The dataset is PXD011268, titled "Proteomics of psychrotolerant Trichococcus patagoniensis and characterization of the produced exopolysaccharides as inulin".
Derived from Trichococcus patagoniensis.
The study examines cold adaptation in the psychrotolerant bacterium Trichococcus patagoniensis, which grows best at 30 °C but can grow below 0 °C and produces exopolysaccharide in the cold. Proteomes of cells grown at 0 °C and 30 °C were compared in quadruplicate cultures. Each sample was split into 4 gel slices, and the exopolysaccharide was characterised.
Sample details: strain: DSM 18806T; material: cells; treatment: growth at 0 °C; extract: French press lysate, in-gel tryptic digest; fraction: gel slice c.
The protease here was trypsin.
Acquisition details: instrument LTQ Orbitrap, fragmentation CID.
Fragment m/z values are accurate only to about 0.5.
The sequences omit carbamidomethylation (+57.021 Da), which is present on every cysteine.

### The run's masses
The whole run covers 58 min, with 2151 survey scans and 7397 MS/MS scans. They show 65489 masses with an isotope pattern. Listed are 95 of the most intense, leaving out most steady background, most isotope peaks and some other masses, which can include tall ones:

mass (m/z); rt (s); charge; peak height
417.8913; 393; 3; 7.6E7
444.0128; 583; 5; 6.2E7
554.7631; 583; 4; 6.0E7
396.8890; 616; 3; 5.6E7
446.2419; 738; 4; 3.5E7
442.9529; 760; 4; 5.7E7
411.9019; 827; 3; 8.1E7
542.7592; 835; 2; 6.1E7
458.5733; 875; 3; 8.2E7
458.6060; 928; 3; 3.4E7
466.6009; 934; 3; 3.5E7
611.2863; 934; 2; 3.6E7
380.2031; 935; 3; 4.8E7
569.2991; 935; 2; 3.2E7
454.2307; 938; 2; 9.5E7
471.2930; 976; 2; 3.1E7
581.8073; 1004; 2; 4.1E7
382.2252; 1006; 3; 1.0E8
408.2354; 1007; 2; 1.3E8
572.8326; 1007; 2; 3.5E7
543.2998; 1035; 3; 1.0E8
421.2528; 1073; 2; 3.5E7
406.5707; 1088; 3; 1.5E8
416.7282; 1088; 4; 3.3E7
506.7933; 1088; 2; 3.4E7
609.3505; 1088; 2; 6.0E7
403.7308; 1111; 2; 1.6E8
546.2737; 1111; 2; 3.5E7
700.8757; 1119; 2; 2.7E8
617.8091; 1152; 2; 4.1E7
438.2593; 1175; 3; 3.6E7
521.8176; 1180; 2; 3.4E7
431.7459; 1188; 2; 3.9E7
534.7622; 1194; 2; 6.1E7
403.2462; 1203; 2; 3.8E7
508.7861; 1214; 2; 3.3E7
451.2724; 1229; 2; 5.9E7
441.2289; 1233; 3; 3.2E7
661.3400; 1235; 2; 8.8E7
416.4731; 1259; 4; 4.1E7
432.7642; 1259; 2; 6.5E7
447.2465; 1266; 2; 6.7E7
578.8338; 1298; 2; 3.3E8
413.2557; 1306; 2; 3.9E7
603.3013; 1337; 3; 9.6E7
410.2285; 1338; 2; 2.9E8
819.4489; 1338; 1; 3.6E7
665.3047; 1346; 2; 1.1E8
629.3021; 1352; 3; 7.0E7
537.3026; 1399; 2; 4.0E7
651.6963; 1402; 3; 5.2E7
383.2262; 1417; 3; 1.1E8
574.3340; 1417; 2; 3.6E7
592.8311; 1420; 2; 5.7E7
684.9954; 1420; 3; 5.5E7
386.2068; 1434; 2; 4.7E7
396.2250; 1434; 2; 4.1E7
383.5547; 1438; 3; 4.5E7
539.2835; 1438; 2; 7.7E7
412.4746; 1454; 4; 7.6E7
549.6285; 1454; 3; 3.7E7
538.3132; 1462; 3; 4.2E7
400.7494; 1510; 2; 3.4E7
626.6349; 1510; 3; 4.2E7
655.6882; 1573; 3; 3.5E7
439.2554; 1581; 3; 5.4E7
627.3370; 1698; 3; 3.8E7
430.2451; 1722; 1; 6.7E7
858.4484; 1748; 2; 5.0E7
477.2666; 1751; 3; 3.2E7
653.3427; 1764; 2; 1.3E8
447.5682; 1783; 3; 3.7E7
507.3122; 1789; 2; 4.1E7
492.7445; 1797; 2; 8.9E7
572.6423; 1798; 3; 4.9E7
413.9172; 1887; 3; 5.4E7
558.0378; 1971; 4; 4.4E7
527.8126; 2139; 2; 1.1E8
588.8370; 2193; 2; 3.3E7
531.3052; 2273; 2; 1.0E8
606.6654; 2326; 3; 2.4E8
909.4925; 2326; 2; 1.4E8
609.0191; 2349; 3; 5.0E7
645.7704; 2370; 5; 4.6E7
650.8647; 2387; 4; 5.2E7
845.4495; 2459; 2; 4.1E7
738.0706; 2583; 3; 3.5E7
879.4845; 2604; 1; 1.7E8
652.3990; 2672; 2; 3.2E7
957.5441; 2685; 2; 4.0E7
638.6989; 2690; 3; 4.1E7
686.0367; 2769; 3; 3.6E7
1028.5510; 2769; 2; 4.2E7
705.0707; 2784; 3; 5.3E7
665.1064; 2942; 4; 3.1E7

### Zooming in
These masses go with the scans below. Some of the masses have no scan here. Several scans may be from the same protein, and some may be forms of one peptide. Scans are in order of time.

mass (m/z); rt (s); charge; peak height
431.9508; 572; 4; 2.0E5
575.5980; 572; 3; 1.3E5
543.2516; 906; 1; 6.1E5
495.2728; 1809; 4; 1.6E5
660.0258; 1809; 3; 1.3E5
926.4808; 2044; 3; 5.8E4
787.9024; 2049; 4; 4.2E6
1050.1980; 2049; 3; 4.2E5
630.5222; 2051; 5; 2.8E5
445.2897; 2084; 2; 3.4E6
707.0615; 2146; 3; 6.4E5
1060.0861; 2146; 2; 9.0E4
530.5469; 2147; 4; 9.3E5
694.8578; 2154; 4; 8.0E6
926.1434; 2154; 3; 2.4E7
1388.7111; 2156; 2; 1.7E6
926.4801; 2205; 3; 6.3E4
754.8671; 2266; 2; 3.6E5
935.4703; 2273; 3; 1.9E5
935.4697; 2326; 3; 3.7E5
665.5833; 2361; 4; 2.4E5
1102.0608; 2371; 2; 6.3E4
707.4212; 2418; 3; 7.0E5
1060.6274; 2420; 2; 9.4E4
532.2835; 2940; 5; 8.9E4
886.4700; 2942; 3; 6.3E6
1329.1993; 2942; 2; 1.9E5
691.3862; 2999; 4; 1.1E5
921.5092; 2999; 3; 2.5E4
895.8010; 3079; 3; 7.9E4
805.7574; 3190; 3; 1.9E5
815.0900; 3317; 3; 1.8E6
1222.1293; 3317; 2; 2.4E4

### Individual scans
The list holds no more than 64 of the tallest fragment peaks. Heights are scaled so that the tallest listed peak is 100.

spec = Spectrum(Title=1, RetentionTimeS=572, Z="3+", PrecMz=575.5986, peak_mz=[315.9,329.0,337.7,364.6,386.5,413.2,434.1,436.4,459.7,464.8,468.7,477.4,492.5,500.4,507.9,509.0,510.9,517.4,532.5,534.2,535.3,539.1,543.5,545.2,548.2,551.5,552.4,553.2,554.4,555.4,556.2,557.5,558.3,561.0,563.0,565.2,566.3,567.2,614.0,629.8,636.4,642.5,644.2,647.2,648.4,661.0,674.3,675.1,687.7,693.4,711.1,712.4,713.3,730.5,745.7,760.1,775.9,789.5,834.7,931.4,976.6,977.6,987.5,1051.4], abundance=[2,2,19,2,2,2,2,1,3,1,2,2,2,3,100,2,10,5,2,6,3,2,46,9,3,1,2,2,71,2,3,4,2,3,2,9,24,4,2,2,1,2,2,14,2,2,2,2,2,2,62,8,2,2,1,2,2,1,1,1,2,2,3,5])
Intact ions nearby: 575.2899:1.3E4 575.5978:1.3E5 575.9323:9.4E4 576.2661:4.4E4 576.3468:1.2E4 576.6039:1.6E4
Suggested sequence: M(+15.99)RYEDPAGDTGRQGR (highly likely)
Protein: LytR family transcriptional attenuator (C8U37_11051, A0A2T5IJX1)
Labelled peaks: [(337.7, "y6^2"), (507.9, "y10^2"), (565.2, "y11^2"), (1051.4, "b9"), (711.1, "b5 or y13^2")]

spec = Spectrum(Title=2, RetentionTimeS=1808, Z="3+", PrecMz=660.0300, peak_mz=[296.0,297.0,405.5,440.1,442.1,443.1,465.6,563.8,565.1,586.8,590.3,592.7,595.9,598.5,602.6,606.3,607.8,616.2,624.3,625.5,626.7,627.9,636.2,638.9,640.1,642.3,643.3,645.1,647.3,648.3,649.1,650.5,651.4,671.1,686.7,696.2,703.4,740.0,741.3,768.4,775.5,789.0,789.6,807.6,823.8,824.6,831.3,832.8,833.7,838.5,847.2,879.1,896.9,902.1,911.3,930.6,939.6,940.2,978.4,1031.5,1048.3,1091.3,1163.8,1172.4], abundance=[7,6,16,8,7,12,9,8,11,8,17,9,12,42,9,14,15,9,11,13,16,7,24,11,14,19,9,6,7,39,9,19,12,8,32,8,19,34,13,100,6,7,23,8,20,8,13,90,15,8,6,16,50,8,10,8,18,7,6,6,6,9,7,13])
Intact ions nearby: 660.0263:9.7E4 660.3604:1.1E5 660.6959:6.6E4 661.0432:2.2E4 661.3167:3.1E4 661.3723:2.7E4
Suggested sequence: ANKEYSLLEVQLETGRK (almost certain)
Protein: Pseudouridine synthase (C8U37_12715, A0A2T5I9Y5)
Labelled peaks: [(590.3, "y5"), (703.4, "y6"), (831.3, "y7"), (930.6, "y8"), (465.6, "y8^2"), (1172.4, "y10"), (586.8, "y10^2"), (686.7, "y12^2"), (768.4, "y13^2"), (832.8, "y14^2"), (896.9, "y15^2"), (598.5, "y15^3"), (443.1, "b4"), (606.3, "b5"), (1048.3, "b9"), (838.5, "b15^2"), (1031.5, "b9-NH3")]

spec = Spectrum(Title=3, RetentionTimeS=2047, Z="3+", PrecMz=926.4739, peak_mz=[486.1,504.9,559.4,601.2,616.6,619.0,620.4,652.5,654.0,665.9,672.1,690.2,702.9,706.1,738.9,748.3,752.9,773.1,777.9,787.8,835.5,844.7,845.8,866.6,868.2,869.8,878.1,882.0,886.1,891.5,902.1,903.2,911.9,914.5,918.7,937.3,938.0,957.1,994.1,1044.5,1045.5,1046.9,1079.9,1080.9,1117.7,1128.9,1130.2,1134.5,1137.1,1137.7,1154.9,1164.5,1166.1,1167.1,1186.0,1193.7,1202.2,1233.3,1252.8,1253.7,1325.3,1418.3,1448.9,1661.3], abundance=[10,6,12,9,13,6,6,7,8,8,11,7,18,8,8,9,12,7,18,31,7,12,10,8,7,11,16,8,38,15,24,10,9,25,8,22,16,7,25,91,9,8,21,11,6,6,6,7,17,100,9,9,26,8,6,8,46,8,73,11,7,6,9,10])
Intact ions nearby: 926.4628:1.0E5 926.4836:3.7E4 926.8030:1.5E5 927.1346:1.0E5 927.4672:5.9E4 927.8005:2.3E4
Suggested sequence: SGETEDATIADIAVATN(+0.98)AGQIKTGSLSR (highly likely)
Protein: Enolase (eno, A0A2T5IN80)
Labelled peaks: [(620.4, "y6"), (748.3, "y7"), (1117.7, "y11"), (559.4, "y11^2"), (702.9, "y14^2"), (787.8, "y16^2"), (844.7, "y17^2"), (902.1, "y18^2"), (937.3, "y19^2"), (994.1, "y20^2"), (1044.5, "y21^2"), (1137.7, "y23^2"), (1252.8, "y25^2"), (690.2, "b7"), (866.6, "b18^2"), (1130.2, "b23^2"), (601.2, "b6-H2O"), (672.1, "b7-H2O"), (886.1, "b19-H2O^2"), (752.9, "y15^2 or y23-H2O^3"), (1079.9, "b22^2 or y22^2"), (1202.2, "y24^2 or b25^2")]

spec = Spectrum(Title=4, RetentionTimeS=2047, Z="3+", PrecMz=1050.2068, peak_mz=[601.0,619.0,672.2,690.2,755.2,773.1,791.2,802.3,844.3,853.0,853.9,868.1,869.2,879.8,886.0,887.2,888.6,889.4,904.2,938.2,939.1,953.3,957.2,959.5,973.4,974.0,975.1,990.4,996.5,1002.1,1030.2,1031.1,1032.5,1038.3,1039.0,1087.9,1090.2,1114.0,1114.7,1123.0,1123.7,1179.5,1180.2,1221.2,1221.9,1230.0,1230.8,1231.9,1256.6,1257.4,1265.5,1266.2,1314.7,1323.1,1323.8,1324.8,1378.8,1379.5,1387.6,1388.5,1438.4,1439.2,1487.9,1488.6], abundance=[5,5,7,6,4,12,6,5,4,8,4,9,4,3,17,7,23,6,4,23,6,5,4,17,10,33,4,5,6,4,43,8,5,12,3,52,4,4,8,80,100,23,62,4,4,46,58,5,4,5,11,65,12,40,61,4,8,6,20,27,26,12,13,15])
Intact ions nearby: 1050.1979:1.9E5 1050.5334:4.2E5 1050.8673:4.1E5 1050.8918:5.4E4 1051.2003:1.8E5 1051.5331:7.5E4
Compared with scan 3, this peptide measures about 371.20 Da heavier. Shared peaks include scan 3's b7. Shifted by that mass, divided by the ion's charge: that scan's y14^2 to 888.6 (y17^2 here), y17^2 to 1030.2 (y20^2 here), y18^2 to 1087.9 (y21^2 here), y19^2 to 1123.0 (y22^2 here), y20^2 to 1179.5 (y23^2 here).
Suggested sequence: SGETEDATIADIAVATNAGQIKTGSLSRTDR (almost certain)
Protein: Enolase (eno, A0A2T5IN80)
Labelled peaks: [(853.0, "y16^2"), (888.6, "y17^2"), (938.2, "y18^2"), (974.0, "y19^2"), (1030.2, "y20^2"), (1087.9, "y21^2"), (1123.0, "y22^2"), (1179.5, "y23^2"), (1230.0, "y24^2"), (1265.5, "y25^2"), (1323.1, "y26^2"), (1387.6, "y27^2"), (1438.4, "y28^2"), (959.5, "y28^3"), (619.0, "b6"), (690.2, "b7"), (791.2, "b8"), (904.2, "b9"), (1487.9, "b30^2"), (1378.8, "y27-H2O^2"), (672.2, "b7-H2O")]

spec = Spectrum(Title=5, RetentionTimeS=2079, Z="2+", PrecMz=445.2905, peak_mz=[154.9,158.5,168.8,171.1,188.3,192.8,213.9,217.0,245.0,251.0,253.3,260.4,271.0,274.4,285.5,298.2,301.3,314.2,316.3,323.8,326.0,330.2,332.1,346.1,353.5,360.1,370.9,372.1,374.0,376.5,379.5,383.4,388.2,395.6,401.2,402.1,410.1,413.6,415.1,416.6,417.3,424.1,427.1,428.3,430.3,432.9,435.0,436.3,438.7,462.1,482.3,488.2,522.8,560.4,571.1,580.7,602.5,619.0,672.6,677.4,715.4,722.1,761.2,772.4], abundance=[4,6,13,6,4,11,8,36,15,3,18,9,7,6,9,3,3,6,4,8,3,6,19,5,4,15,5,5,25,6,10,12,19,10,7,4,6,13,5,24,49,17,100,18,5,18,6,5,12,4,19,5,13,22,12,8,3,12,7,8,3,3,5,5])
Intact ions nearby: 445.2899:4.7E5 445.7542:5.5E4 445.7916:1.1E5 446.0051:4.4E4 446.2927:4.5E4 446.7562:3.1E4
Suggested sequence: not identified

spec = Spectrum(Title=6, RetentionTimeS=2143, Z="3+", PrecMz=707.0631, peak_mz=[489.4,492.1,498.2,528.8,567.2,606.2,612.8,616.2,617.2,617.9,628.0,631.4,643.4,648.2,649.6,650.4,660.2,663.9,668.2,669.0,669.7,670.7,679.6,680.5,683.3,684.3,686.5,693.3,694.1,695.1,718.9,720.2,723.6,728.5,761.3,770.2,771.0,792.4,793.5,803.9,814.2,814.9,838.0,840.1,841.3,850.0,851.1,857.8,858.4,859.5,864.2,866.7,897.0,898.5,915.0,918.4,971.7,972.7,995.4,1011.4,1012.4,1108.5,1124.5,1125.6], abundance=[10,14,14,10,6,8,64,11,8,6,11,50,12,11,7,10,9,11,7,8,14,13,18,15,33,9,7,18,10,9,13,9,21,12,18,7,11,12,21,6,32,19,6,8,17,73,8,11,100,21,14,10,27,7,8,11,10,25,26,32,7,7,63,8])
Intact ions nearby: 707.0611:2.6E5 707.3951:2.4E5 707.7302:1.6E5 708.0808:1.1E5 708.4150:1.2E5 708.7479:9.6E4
Suggested sequence: LGLHASTLAFIHPSTGELVR (almost certain)
Protein: Pseudouridine synthase (C8U37_12715, A0A2T5I9Y5)
Labelled peaks: [(761.3, "y7"), (858.4, "y8"), (995.4, "y9"), (1108.5, "y10"), (663.9, "y12^2"), (720.2, "y13^2"), (771.0, "y14^2"), (814.2, "y15^2"), (850.0, "y16^2"), (567.2, "y16^3"), (918.4, "y17^2"), (612.8, "y17^3"), (492.1, "b5"), (864.2, "b9"), (1011.4, "b10"), (1124.5, "b11"), (631.4, "b12^2"), (723.6, "b14^2"), (498.2, "y4-H2O or y9^2"), (793.5, "b8 or b16-H2O^2"), (859.5, "y8 isotope"), (1012.4, "b10 isotope"), (1125.6, "b11 isotope")]

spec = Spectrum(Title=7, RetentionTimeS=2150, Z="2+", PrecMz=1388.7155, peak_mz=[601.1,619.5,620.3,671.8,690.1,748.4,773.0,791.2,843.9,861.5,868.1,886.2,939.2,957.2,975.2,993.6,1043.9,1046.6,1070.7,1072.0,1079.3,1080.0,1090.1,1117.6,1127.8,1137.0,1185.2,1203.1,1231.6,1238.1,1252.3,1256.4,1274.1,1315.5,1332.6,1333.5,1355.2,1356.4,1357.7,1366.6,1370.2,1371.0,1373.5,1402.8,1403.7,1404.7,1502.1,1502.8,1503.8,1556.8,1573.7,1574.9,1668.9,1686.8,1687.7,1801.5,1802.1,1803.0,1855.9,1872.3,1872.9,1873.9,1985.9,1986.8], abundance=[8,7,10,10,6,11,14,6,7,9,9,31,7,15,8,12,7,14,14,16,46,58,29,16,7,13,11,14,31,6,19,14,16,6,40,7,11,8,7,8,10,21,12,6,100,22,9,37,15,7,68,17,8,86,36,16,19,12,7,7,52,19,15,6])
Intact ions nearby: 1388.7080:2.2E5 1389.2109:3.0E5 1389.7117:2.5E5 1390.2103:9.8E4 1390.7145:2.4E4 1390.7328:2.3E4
Compared with scan 3, this peptide measures about 0.98 Da lighter. Shared peaks include scan 3's b7, y6, y7 and y11.
Suggested sequence: SGETEDATIADIAVATNAGQIKTGSLSR (almost certain)
Protein: Enolase (eno, A0A2T5IN80)
Labelled peaks: [(620.3, "y6"), (748.4, "y7"), (861.5, "y8"), (1046.6, "y10"), (1117.6, "y11"), (1231.6, "y12"), (1332.6, "y13"), (1403.7, "y14"), (1502.8, "y15"), (1573.7, "y16"), (1686.8, "y17"), (843.9, "y17^2"), (1802.1, "y18"), (1872.9, "y19"), (1985.9, "y20"), (993.6, "y20^2"), (1043.9, "y21^2"), (1080.0, "y22^2"), (1137.0, "y23^2"), (1252.3, "y25^2"), (690.1, "b7"), (791.2, "b8"), (975.2, "b10"), (1373.5, "b14"), (1315.5, "y13-NH3"), (1556.8, "y16-NH3"), (1668.9, "y17-H2O"), (1855.9, "y19-NH3"), (601.1, "b6-H2O"), (886.2, "b9-H2O"), (957.2, "b10-H2O"), (1256.4, "b13-H2O"), (1333.5, "y13 isotope"), (1404.7, "y14 isotope"), (1503.8, "y15 isotope"), (1574.9, "y16 isotope"), (1687.7, "y17 isotope"), (1803.0, "y18 isotope"), (1873.9, "y19 isotope"), (1986.8, "y20 isotope")]

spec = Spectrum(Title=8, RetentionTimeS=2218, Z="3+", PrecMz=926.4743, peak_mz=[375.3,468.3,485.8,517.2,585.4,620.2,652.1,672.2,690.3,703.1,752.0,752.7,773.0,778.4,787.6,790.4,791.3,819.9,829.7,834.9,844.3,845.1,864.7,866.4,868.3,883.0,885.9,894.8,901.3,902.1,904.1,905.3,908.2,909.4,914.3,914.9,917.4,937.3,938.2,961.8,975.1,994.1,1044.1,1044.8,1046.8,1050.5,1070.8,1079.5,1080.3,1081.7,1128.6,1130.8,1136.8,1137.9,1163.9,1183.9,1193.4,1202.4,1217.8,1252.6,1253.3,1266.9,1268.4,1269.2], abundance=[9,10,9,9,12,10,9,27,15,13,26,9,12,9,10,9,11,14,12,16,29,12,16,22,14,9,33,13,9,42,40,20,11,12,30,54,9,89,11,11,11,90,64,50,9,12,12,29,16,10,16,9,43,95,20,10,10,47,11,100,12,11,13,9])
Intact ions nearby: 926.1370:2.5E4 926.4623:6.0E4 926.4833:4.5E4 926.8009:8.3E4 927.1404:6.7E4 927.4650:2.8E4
Same precursor as scan 3, but 3 min later. The peaks in common include that scan's y6, y14^2, y18^2, y19^2, y20^2, y21^2, y23^2 and y25^2.
Suggested sequence: SGETEDATIADIAVATN(+0.98)AGQIKTGSLSR (more likely than not); alternatively SGETEDATIADIAVATNAGQ(+0.98)IKTGSLSR (less likely)
Protein: Enolase (eno, A0A2T5IN80), if the peptide is right
Labelled peaks (first sequence): [(620.2, "y6"), (703.1, "y14^2"), (752.7, "y15^2"), (902.1, "y18^2"), (937.3, "y19^2"), (994.1, "y20^2"), (1044.8, "y21^2"), (1137.9, "y23^2"), (1252.6, "y25^2"), (690.3, "b7"), (791.3, "b8"), (866.4, "b18^2"), (1079.5, "b22^2"), (672.2, "b7-H2O"), (885.9, "b19-H2O^2"), (375.3, "y3 or b4"), (1202.4, "y24^2 or b25^2")]

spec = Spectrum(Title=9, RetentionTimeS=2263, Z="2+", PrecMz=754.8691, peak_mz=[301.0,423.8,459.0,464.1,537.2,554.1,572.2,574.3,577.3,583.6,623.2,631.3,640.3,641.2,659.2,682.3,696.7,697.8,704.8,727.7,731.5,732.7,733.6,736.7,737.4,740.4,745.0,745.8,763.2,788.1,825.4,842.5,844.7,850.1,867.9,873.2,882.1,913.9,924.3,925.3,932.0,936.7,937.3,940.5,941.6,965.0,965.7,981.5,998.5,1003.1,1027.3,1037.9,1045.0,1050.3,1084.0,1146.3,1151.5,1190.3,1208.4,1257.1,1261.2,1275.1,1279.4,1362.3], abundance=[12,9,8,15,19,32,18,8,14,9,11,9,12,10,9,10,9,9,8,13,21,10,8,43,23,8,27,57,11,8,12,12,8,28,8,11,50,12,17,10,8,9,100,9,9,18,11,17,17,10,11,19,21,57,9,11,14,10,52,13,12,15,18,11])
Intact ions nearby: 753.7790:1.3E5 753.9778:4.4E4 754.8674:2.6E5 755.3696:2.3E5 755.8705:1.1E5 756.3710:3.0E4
Suggested sequence: NDAGTISSWLTESK (almost certain)
Protein: Pseudouridine synthase (C8U37_12715, A0A2T5I9Y5)
Labelled peaks: [(464.1, "y4"), (577.3, "y5"), (763.2, "y6"), (850.1, "y7"), (937.3, "y8"), (1050.3, "y9"), (1151.5, "y10"), (1208.4, "y11"), (1279.4, "y12"), (640.3, "y12^2"), (301.0, "b3"), (459.0, "b5"), (572.2, "b6"), (659.2, "b7"), (932.0, "b9"), (1146.3, "b11"), (1362.3, "b13"), (1190.3, "y11-H2O"), (554.1, "b6-H2O"), (1027.3, "b10-H2O"), (745.8, "parent-H2O^2")]

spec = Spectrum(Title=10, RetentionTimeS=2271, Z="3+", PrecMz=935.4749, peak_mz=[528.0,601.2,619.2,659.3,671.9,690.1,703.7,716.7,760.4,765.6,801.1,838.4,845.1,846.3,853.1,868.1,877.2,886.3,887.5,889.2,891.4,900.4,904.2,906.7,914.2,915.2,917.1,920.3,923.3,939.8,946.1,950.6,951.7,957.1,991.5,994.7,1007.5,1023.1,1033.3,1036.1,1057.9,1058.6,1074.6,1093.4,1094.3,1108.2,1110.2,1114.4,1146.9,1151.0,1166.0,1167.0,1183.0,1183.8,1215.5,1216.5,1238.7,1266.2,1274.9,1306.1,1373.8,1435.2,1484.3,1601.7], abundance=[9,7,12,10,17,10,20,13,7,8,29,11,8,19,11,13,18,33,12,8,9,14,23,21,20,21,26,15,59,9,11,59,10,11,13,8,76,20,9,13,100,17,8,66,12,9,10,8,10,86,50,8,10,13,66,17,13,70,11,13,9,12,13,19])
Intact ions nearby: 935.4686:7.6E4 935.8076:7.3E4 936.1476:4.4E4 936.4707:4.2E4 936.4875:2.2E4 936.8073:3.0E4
Suggested sequence: SGETEDATIADIAVATNAGQIKTGS(+27.99)LSR (less likely); alternatively SGETEDATIADIAVATNAGQIKTGSLS(+27.99)R (less likely); alternatively SGETEDATIADIAVATNAGQIKT(+27.99)GSLSR (less likely)
Protein: Enolase (eno, A0A2T5IN80)
Labelled peaks (first sequence): [(1074.6, "y10"), (716.7, "y14^2"), (1601.7, "y16"), (1007.5, "y20^2"), (1057.9, "y21^2"), (1093.4, "y22^2"), (1151.0, "y23^2"), (1266.2, "y25^2"), (619.2, "b6"), (690.1, "b7"), (1373.8, "b14"), (601.2, "b6-H2O"), (906.7, "y27^3 or y18-H2O^2"), (1215.5, "b25^2 or y24^2")]

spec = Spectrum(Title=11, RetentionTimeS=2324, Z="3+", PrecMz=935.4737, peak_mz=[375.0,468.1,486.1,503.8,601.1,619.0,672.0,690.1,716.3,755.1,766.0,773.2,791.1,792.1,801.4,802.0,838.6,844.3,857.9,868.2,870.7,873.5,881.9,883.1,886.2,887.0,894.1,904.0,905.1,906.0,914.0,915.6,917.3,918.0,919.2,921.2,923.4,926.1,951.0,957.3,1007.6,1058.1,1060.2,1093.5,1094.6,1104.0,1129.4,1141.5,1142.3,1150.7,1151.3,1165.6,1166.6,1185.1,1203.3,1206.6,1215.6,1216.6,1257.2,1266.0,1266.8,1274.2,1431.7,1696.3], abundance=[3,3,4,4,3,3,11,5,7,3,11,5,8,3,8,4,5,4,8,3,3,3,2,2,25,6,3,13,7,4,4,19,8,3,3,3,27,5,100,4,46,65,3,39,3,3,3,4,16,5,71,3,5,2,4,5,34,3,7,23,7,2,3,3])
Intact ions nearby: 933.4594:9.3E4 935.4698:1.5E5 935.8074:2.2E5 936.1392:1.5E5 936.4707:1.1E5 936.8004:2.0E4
Suggested sequence: SGETEDATIADIAVATNAGQIKTGSLS(+27.99)R (less likely); alternatively SGETEDATIADIAVATNAGQIKTGS(+27.99)LSR (less likely); alternatively SGETEDATIADIAVAT(+27.99)NAGQIKTGSLSR (less likely)
Protein: Enolase (eno, A0A2T5IN80), if the peptide is right
Labelled peaks (first sequence): [(1431.7, "y14"), (716.3, "y14^2"), (766.0, "y15^2"), (801.4, "y16^2"), (857.9, "y17^2"), (915.6, "y18^2"), (951.0, "y19^2"), (1007.6, "y20^2"), (1058.1, "y21^2"), (1093.5, "y22^2"), (1151.3, "y23^2"), (1215.6, "y24^2"), (1266.0, "y25^2"), (375.0, "b4"), (619.0, "b6"), (690.1, "b7"), (791.1, "b8"), (904.0, "b9"), (1203.3, "b12"), (1129.4, "b23^2"), (1142.3, "y23-H2O^2"), (486.1, "b5-H2O"), (601.1, "b6-H2O"), (886.2, "b9-H2O"), (957.3, "b10-H2O"), (792.1, "b8 isotope"), (887.0, "b9-H2O isotope"), (905.1, "b9 isotope")]

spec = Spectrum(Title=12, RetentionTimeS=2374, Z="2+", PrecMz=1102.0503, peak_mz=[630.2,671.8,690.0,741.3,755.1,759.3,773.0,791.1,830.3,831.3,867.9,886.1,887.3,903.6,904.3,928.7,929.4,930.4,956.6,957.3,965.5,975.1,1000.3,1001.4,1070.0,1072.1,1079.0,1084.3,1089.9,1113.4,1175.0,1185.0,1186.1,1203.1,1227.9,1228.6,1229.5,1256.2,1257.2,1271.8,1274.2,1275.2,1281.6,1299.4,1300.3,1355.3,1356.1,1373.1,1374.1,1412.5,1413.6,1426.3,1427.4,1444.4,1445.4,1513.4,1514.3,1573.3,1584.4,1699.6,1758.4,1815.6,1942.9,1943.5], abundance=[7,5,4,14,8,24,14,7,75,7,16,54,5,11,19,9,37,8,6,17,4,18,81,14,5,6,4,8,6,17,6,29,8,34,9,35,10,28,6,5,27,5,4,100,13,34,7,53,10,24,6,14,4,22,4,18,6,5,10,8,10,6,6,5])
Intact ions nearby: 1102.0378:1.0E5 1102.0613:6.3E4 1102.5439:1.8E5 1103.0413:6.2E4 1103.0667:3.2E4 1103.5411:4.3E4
Relative to scan 7, this peptide measures about 573.33 Da lighter. The peaks in common include that scan's b7, b8 and b10. Shifted by that mass: scan 7's y13 to 759.3 (y7 here), y14 to 830.3 (y8 here), y15 to 929.4 (y9 here), y16 to 1000.3 (y10 here), y17 to 1113.4 (y11 here).
Suggested sequence: SGETEDATIADIAVAT(+27.99)NAGQIK (highly likely)
Protein: Enolase (eno, A0A2T5IN80)
Labelled peaks: [(630.2, "y6"), (759.3, "y7"), (830.3, "y8"), (929.4, "y9"), (1000.3, "y10"), (1113.4, "y11"), (1228.6, "y12"), (1299.4, "y13"), (1412.5, "y14"), (1513.4, "y15"), (1584.4, "y16"), (1699.6, "y17"), (965.5, "y19^2"), (690.0, "b7"), (791.1, "b8"), (904.3, "b9"), (975.1, "b10"), (1203.1, "b12"), (1274.2, "b13"), (1444.4, "b15"), (1573.3, "b16"), (1758.4, "b18"), (1815.6, "b19"), (1943.5, "b20"), (671.8, "b7-H2O"), (773.0, "b8-H2O"), (886.1, "b9-H2O"), (957.3, "b10-H2O"), (1072.1, "b11-H2O"), (1256.2, "b13-H2O"), (1355.3, "b14-H2O"), (1426.3, "b15-H2O"), (831.3, "y8 isotope"), (887.3, "b9-H2O isotope"), (930.4, "y9 isotope"), (1001.4, "y10 isotope"), (1229.5, "y12 isotope"), (1257.2, "b13-H2O isotope"), (1275.2, "b13 isotope"), (1300.3, "y13 isotope"), (1356.1, "b14-H2O isotope"), (1413.6, "y14 isotope"), (1427.4, "b15-H2O isotope"), (1445.4, "b15 isotope"), (1514.3, "y15 isotope")]

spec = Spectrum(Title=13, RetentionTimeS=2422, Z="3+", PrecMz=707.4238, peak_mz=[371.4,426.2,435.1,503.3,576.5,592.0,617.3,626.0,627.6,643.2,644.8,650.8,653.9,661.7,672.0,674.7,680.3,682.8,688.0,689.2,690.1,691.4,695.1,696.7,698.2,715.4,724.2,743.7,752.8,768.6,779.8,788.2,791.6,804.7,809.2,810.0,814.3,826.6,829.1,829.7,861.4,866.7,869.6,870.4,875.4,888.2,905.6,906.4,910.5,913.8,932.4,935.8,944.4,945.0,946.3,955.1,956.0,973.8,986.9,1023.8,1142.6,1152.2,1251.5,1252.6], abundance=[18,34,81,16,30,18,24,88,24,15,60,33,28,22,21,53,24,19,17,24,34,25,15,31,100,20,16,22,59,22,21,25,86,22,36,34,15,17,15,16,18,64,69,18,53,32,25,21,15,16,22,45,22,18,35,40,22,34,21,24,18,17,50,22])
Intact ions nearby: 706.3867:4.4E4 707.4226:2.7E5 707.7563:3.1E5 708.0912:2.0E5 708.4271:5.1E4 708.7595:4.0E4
Suggested sequence: GLTVVDTGAPIKVPVGLGTLGR (almost certain)
Protein: ATP synthase subunit beta (atpD, A0A2T5IN88)
Labelled peaks: [(503.3, "y5"), (869.6, "y9"), (653.9, "y13^2"), (768.6, "y16^2"), (875.4, "y18^2"), (650.8, "y20^3"), (371.4, "b4"), (814.3, "b9"), (674.7, "b14^2"), (752.8, "b16^2"), (945.0, "b20^2"), (973.8, "b21^2"), (829.1, "b18-H2O^2"), (617.3, "y19^3 or b13-H2O^2"), (715.4, "a8 or b15-H2O^2")]

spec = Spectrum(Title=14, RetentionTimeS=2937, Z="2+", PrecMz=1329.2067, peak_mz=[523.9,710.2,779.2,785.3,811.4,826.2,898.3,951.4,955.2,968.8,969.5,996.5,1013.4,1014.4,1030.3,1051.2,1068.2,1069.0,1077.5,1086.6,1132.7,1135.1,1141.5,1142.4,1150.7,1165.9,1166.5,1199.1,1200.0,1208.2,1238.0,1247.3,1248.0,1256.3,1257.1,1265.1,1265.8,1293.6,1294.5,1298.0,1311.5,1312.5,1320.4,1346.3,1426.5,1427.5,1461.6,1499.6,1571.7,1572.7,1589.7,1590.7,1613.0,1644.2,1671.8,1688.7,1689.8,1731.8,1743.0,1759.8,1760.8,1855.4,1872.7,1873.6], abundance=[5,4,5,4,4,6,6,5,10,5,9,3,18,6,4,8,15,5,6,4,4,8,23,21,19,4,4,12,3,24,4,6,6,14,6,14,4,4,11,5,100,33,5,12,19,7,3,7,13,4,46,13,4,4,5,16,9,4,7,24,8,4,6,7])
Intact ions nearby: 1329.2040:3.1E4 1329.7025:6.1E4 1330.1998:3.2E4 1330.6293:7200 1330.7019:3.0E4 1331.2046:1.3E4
Suggested sequence: IEDQLGELAVYDGLKSFYNLKNK (almost certain)
Protein: Enolase (eno, A0A2T5IN80)
Labelled peaks: [(779.2, "y6"), (1013.4, "y8"), (1141.5, "y9"), (1311.5, "y11"), (1426.5, "y12"), (1589.7, "y13"), (1688.7, "y14"), (1759.8, "y15"), (1086.6, "y19^2"), (1150.7, "y20^2"), (1208.2, "y21^2"), (785.3, "b7"), (898.3, "b8"), (969.5, "b9"), (1068.2, "b10"), (1346.3, "b12"), (1731.8, "b16"), (1256.3, "b22^2"), (996.5, "y8-NH3"), (1293.6, "y11-H2O"), (1294.5, "y11-NH3"), (1571.7, "y13-H2O"), (1671.8, "y14-NH3"), (951.4, "b9-H2O"), (1051.2, "b10-NH3"), (1499.6, "b14-NH3"), (1199.1, "b21^2 or y21-H2O^2"), (1014.4, "y8 isotope"), (1069.0, "b10 isotope"), (1142.4, "y9 isotope"), (1312.5, "y11 isotope"), (1427.5, "y12 isotope"), (1590.7, "y13 isotope"), (1689.8, "y14 isotope"), (1760.8, "y15 isotope")]

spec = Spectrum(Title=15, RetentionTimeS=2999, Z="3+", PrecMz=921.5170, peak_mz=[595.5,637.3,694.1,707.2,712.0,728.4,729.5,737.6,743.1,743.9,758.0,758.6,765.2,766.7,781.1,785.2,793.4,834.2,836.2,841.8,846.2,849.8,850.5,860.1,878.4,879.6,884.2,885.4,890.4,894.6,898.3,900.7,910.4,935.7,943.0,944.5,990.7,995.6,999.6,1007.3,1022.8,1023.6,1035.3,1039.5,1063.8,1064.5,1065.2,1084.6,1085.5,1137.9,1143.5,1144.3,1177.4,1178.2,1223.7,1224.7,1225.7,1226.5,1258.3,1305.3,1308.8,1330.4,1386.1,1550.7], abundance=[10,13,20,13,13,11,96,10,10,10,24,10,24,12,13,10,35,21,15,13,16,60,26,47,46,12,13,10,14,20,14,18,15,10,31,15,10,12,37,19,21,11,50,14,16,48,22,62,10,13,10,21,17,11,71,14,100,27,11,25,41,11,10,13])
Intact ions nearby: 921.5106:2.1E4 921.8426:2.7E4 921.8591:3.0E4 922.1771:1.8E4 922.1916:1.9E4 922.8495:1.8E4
Suggested sequence: IAKYNQLLRIEDQLGELAVYDGLK (almost certain)
Protein: Enolase (eno, A0A2T5IN80)
Labelled peaks: [(694.1, "y6"), (765.2, "y7"), (1007.3, "y9"), (1064.5, "y10"), (1177.4, "y11"), (1305.3, "y12"), (1022.8, "y18^2"), (1144.3, "y20^2"), (1225.7, "y21^2"), (860.1, "y22^3"), (944.5, "b8"), (729.5, "b12^2"), (793.4, "b13^2"), (849.8, "b14^2"), (943.0, "b16^2"), (999.6, "b17^2"), (1035.3, "b18^2"), (1084.6, "b19^2"), (1223.7, "b21^2"), (1308.8, "b23^2"), (878.4, "y8 or b15^2")]

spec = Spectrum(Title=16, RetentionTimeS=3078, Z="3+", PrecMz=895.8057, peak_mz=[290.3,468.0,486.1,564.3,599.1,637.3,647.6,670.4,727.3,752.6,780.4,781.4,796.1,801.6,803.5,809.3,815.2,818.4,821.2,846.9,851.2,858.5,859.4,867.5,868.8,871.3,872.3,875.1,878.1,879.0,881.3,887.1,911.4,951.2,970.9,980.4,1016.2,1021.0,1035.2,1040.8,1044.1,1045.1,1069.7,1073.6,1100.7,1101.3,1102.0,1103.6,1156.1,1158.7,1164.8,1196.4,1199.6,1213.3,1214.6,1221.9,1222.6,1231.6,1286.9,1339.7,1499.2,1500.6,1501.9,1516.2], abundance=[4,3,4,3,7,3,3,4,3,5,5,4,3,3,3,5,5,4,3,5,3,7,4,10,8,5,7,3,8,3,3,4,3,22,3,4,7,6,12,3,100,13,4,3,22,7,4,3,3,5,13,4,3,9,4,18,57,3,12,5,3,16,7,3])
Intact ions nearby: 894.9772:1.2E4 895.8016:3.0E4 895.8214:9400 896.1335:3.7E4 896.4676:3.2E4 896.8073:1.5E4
Suggested sequence: no confident match

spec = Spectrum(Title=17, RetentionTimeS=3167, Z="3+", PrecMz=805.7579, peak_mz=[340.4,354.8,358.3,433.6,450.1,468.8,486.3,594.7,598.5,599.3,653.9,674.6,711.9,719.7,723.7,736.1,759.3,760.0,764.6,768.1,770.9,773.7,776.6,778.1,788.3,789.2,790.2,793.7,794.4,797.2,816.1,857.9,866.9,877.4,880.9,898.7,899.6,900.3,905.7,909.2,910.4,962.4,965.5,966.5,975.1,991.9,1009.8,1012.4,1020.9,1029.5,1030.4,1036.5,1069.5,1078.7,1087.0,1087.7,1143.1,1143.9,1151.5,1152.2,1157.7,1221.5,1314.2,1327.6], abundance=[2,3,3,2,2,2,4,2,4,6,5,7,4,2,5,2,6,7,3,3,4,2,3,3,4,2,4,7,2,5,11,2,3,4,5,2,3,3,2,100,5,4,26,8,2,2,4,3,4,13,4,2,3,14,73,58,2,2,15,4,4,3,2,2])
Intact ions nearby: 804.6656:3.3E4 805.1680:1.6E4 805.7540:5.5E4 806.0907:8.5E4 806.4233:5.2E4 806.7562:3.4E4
Compared with scan 14, this peptide measures about 242.15 Da lighter. Shifted by that mass, divided by the ion's charge: that scan's y9 to 899.6 (y7 here), y19^2 to 965.5 (y17^2 here), y20^2 to 1029.5 (y18^2 here), y21^2 to 1087.0 (y19^2 here).
Suggested sequence: IEDQLGELAVYDGLKSFYNLK (almost certain)
Protein: Enolase (eno, A0A2T5IN80)
Labelled peaks: [(899.6, "y7"), (816.1, "y14^2"), (909.2, "y16^2"), (965.5, "y17^2"), (1029.5, "y18^2"), (1087.0, "y19^2"), (1151.5, "y20^2"), (358.3, "b3"), (486.3, "b4"), (599.3, "b5"), (1078.7, "b19^2")]

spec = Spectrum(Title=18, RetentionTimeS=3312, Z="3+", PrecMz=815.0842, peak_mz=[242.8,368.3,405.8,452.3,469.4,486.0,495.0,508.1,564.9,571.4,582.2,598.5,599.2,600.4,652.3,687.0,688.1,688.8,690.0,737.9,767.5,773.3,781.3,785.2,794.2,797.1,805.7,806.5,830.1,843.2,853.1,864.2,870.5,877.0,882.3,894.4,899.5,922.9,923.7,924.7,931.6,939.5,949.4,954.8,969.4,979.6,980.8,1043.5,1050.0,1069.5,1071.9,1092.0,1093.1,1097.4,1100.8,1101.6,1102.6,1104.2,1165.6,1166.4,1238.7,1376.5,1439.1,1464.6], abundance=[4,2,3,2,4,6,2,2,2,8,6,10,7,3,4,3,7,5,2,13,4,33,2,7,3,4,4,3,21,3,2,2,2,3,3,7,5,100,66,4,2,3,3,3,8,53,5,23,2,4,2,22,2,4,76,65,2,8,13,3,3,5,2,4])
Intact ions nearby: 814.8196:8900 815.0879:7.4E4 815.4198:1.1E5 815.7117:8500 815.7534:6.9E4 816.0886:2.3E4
Against scan 17, the neutral mass is about 27.98 Da heavier. The peaks in common include that scan's b4 and b5. Moved by the same mass, divided by the ion's charge: scan 17's y14^2 to 830.1, y16^2 to 922.9, y17^2 to 979.6, y18^2 to 1043.5, y19^2 to 1100.8.
Suggested sequence: IEDQLGELAVYDGLKS(+27.99)FYNLK (highly likely)
Protein: Enolase (eno, A0A2T5IN80)
Labelled peaks: [(1097.4, "y9"), (737.9, "y12^2"), (773.3, "y13^2"), (830.1, "y14^2"), (894.4, "y15^2"), (922.9, "y16^2"), (979.6, "y17^2"), (1043.5, "y18^2"), (1100.8, "y19^2"), (1165.6, "y20^2"), (486.0, "b4"), (599.2, "b5"), (785.2, "b7"), (969.4, "b9"), (781.3, "y6-H2O"), (598.5, "y10-NH3^2"), (1092.0, "y19-H2O^2"), (582.2, "b5-NH3"), (571.4, "a5"), (600.4, "b5 isotope")]

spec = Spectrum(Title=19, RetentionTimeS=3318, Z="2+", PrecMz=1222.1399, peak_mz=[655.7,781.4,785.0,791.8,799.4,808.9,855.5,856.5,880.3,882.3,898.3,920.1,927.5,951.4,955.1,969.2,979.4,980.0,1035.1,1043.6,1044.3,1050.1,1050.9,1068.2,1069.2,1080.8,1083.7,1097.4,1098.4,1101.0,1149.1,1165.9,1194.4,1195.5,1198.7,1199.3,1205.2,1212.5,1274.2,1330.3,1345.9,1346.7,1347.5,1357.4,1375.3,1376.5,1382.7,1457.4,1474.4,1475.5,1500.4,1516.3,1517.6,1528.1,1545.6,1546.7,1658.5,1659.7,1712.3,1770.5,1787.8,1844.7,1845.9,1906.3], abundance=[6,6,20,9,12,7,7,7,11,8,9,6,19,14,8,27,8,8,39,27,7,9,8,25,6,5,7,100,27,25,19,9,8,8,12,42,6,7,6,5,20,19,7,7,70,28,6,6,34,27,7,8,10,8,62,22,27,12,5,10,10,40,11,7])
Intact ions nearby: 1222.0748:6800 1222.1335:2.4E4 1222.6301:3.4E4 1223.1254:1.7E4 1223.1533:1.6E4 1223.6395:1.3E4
Same neutral mass as scan 18, at another charge and at about the same time. Shared peaks include scan 18's b7, b9, y9, y17^2, y18^2, y19^2 and y20^2.
Suggested sequence: IEDQLGELAVYDGLKS(+27.99)FYNLK (more likely than not)
Protein: Enolase (eno, A0A2T5IN80), if the peptide is right
Labelled peaks: [(799.4, "y6"), (1097.4, "y9"), (1212.5, "y10"), (1375.3, "y11"), (1474.4, "y12"), (1545.6, "y13"), (1658.5, "y14"), (1787.8, "y15"), (1844.7, "y16"), (979.4, "y17^2"), (1043.6, "y18^2"), (1101.0, "y19^2"), (1165.9, "y20^2"), (785.0, "b7"), (898.3, "b8"), (969.2, "b9"), (1068.2, "b10"), (1516.3, "b14"), (1035.1, "b18^2"), (1149.1, "b20^2"), (781.4, "y6-H2O"), (1194.4, "y10-H2O"), (1357.4, "y11-H2O"), (1457.4, "y12-NH3"), (880.3, "b8-H2O"), (951.4, "b9-H2O"), (1069.2, "b10 isotope"), (1098.4, "y9 isotope"), (1195.5, "y10-H2O isotope"), (1376.5, "y11 isotope"), (1475.5, "y12 isotope"), (1546.7, "y13 isotope"), (1659.7, "y14 isotope"), (1845.9, "y16 isotope")]

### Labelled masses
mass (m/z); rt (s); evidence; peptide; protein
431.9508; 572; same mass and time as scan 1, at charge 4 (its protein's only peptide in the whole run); M(+15.99)RYEDPAGDTGRQGR; LytR family transcriptional attenuator (A0A2T5IJX1) (rests on one peptide)
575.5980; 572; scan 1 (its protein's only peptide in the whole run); M(+15.99)RYEDPAGDTGRQGR; LytR family transcriptional attenuator (A0A2T5IJX1) (rests on one peptide)
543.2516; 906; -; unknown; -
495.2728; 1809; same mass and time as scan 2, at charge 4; ANKEYSLLEVQLETGRK; Pseudouridine synthase (A0A2T5I9Y5)
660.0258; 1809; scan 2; ANKEYSLLEVQLETGRK; Pseudouridine synthase (A0A2T5I9Y5)
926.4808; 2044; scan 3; SGETEDATIADIAVATN(+0.98)AGQIKTGSLSR; eno
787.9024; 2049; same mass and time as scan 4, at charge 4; SGETEDATIADIAVATNAGQIKTGSLSRTDR; eno
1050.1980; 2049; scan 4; SGETEDATIADIAVATNAGQIKTGSLSRTDR; eno
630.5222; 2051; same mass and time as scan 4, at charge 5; SGETEDATIADIAVATNAGQIKTGSLSRTDR; eno
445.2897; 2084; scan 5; likely an ethoxylated polymer, one of a series with steps of C2H4O; -
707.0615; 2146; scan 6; LGLHASTLAFIHPSTGELVR; Pseudouridine synthase (A0A2T5I9Y5)
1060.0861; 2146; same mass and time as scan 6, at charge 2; LGLHASTLAFIHPSTGELVR; Pseudouridine synthase (A0A2T5I9Y5)
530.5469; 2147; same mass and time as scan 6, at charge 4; LGLHASTLAFIHPSTGELVR; Pseudouridine synthase (A0A2T5I9Y5)
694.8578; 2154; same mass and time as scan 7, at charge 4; SGETEDATIADIAVATNAGQIKTGSLSR; eno
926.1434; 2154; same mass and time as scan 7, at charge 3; SGETEDATIADIAVATNAGQIKTGSLSR; eno
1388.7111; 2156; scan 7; SGETEDATIADIAVATNAGQIKTGSLSR; eno
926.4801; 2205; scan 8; SGETEDATIADIAVATN(+0.98)AGQIKTGSLSR (uncertain); eno, if the peptide is right
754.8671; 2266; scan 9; NDAGTISSWLTESK; Pseudouridine synthase (A0A2T5I9Y5)
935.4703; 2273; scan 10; SGETEDATIADIAVATNAGQIKTGS(+27.99)LSR (site uncertain); eno
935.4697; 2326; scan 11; SGETEDATIADIAVATNAGQIKTGSLS(+27.99)R (only a guess); eno, if the peptide is right
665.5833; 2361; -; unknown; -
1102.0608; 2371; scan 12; SGETEDATIADIAVAT(+27.99)NAGQIK; eno
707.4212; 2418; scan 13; GLTVVDTGAPIKVPVGLGTLGR; atpD
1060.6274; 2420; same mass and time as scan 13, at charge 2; GLTVVDTGAPIKVPVGLGTLGR; atpD
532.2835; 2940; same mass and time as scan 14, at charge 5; IEDQLGELAVYDGLKSFYNLKNK; eno
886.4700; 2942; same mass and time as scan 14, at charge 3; IEDQLGELAVYDGLKSFYNLKNK; eno
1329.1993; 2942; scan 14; IEDQLGELAVYDGLKSFYNLKNK; eno
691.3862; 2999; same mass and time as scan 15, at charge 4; IAKYNQLLRIEDQLGELAVYDGLK; eno
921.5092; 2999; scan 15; IAKYNQLLRIEDQLGELAVYDGLK; eno
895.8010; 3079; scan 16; unknown; -
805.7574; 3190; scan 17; IEDQLGELAVYDGLKSFYNLK; eno
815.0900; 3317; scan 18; IEDQLGELAVYDGLKS(+27.99)FYNLK; eno
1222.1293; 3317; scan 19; IEDQLGELAVYDGLKS(+27.99)FYNLK (uncertain); eno, if the peptide is right

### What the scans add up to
- Scans 2, 6 and 9: 3 peptides of Pseudouridine synthase (C8U37_12715, A0A2T5I9Y5). These scans cover residues 202-215, 240-256 and 286-305 of its 319 residues.
- Scans 3, 4, 7, 10, 12, 14, 15, 17 and 18: 6 peptides of Enolase (eno, A0A2T5IN80). These scans cover residues 370-432 of its 432 residues. Scans 8, 11 and 19 may belong here too.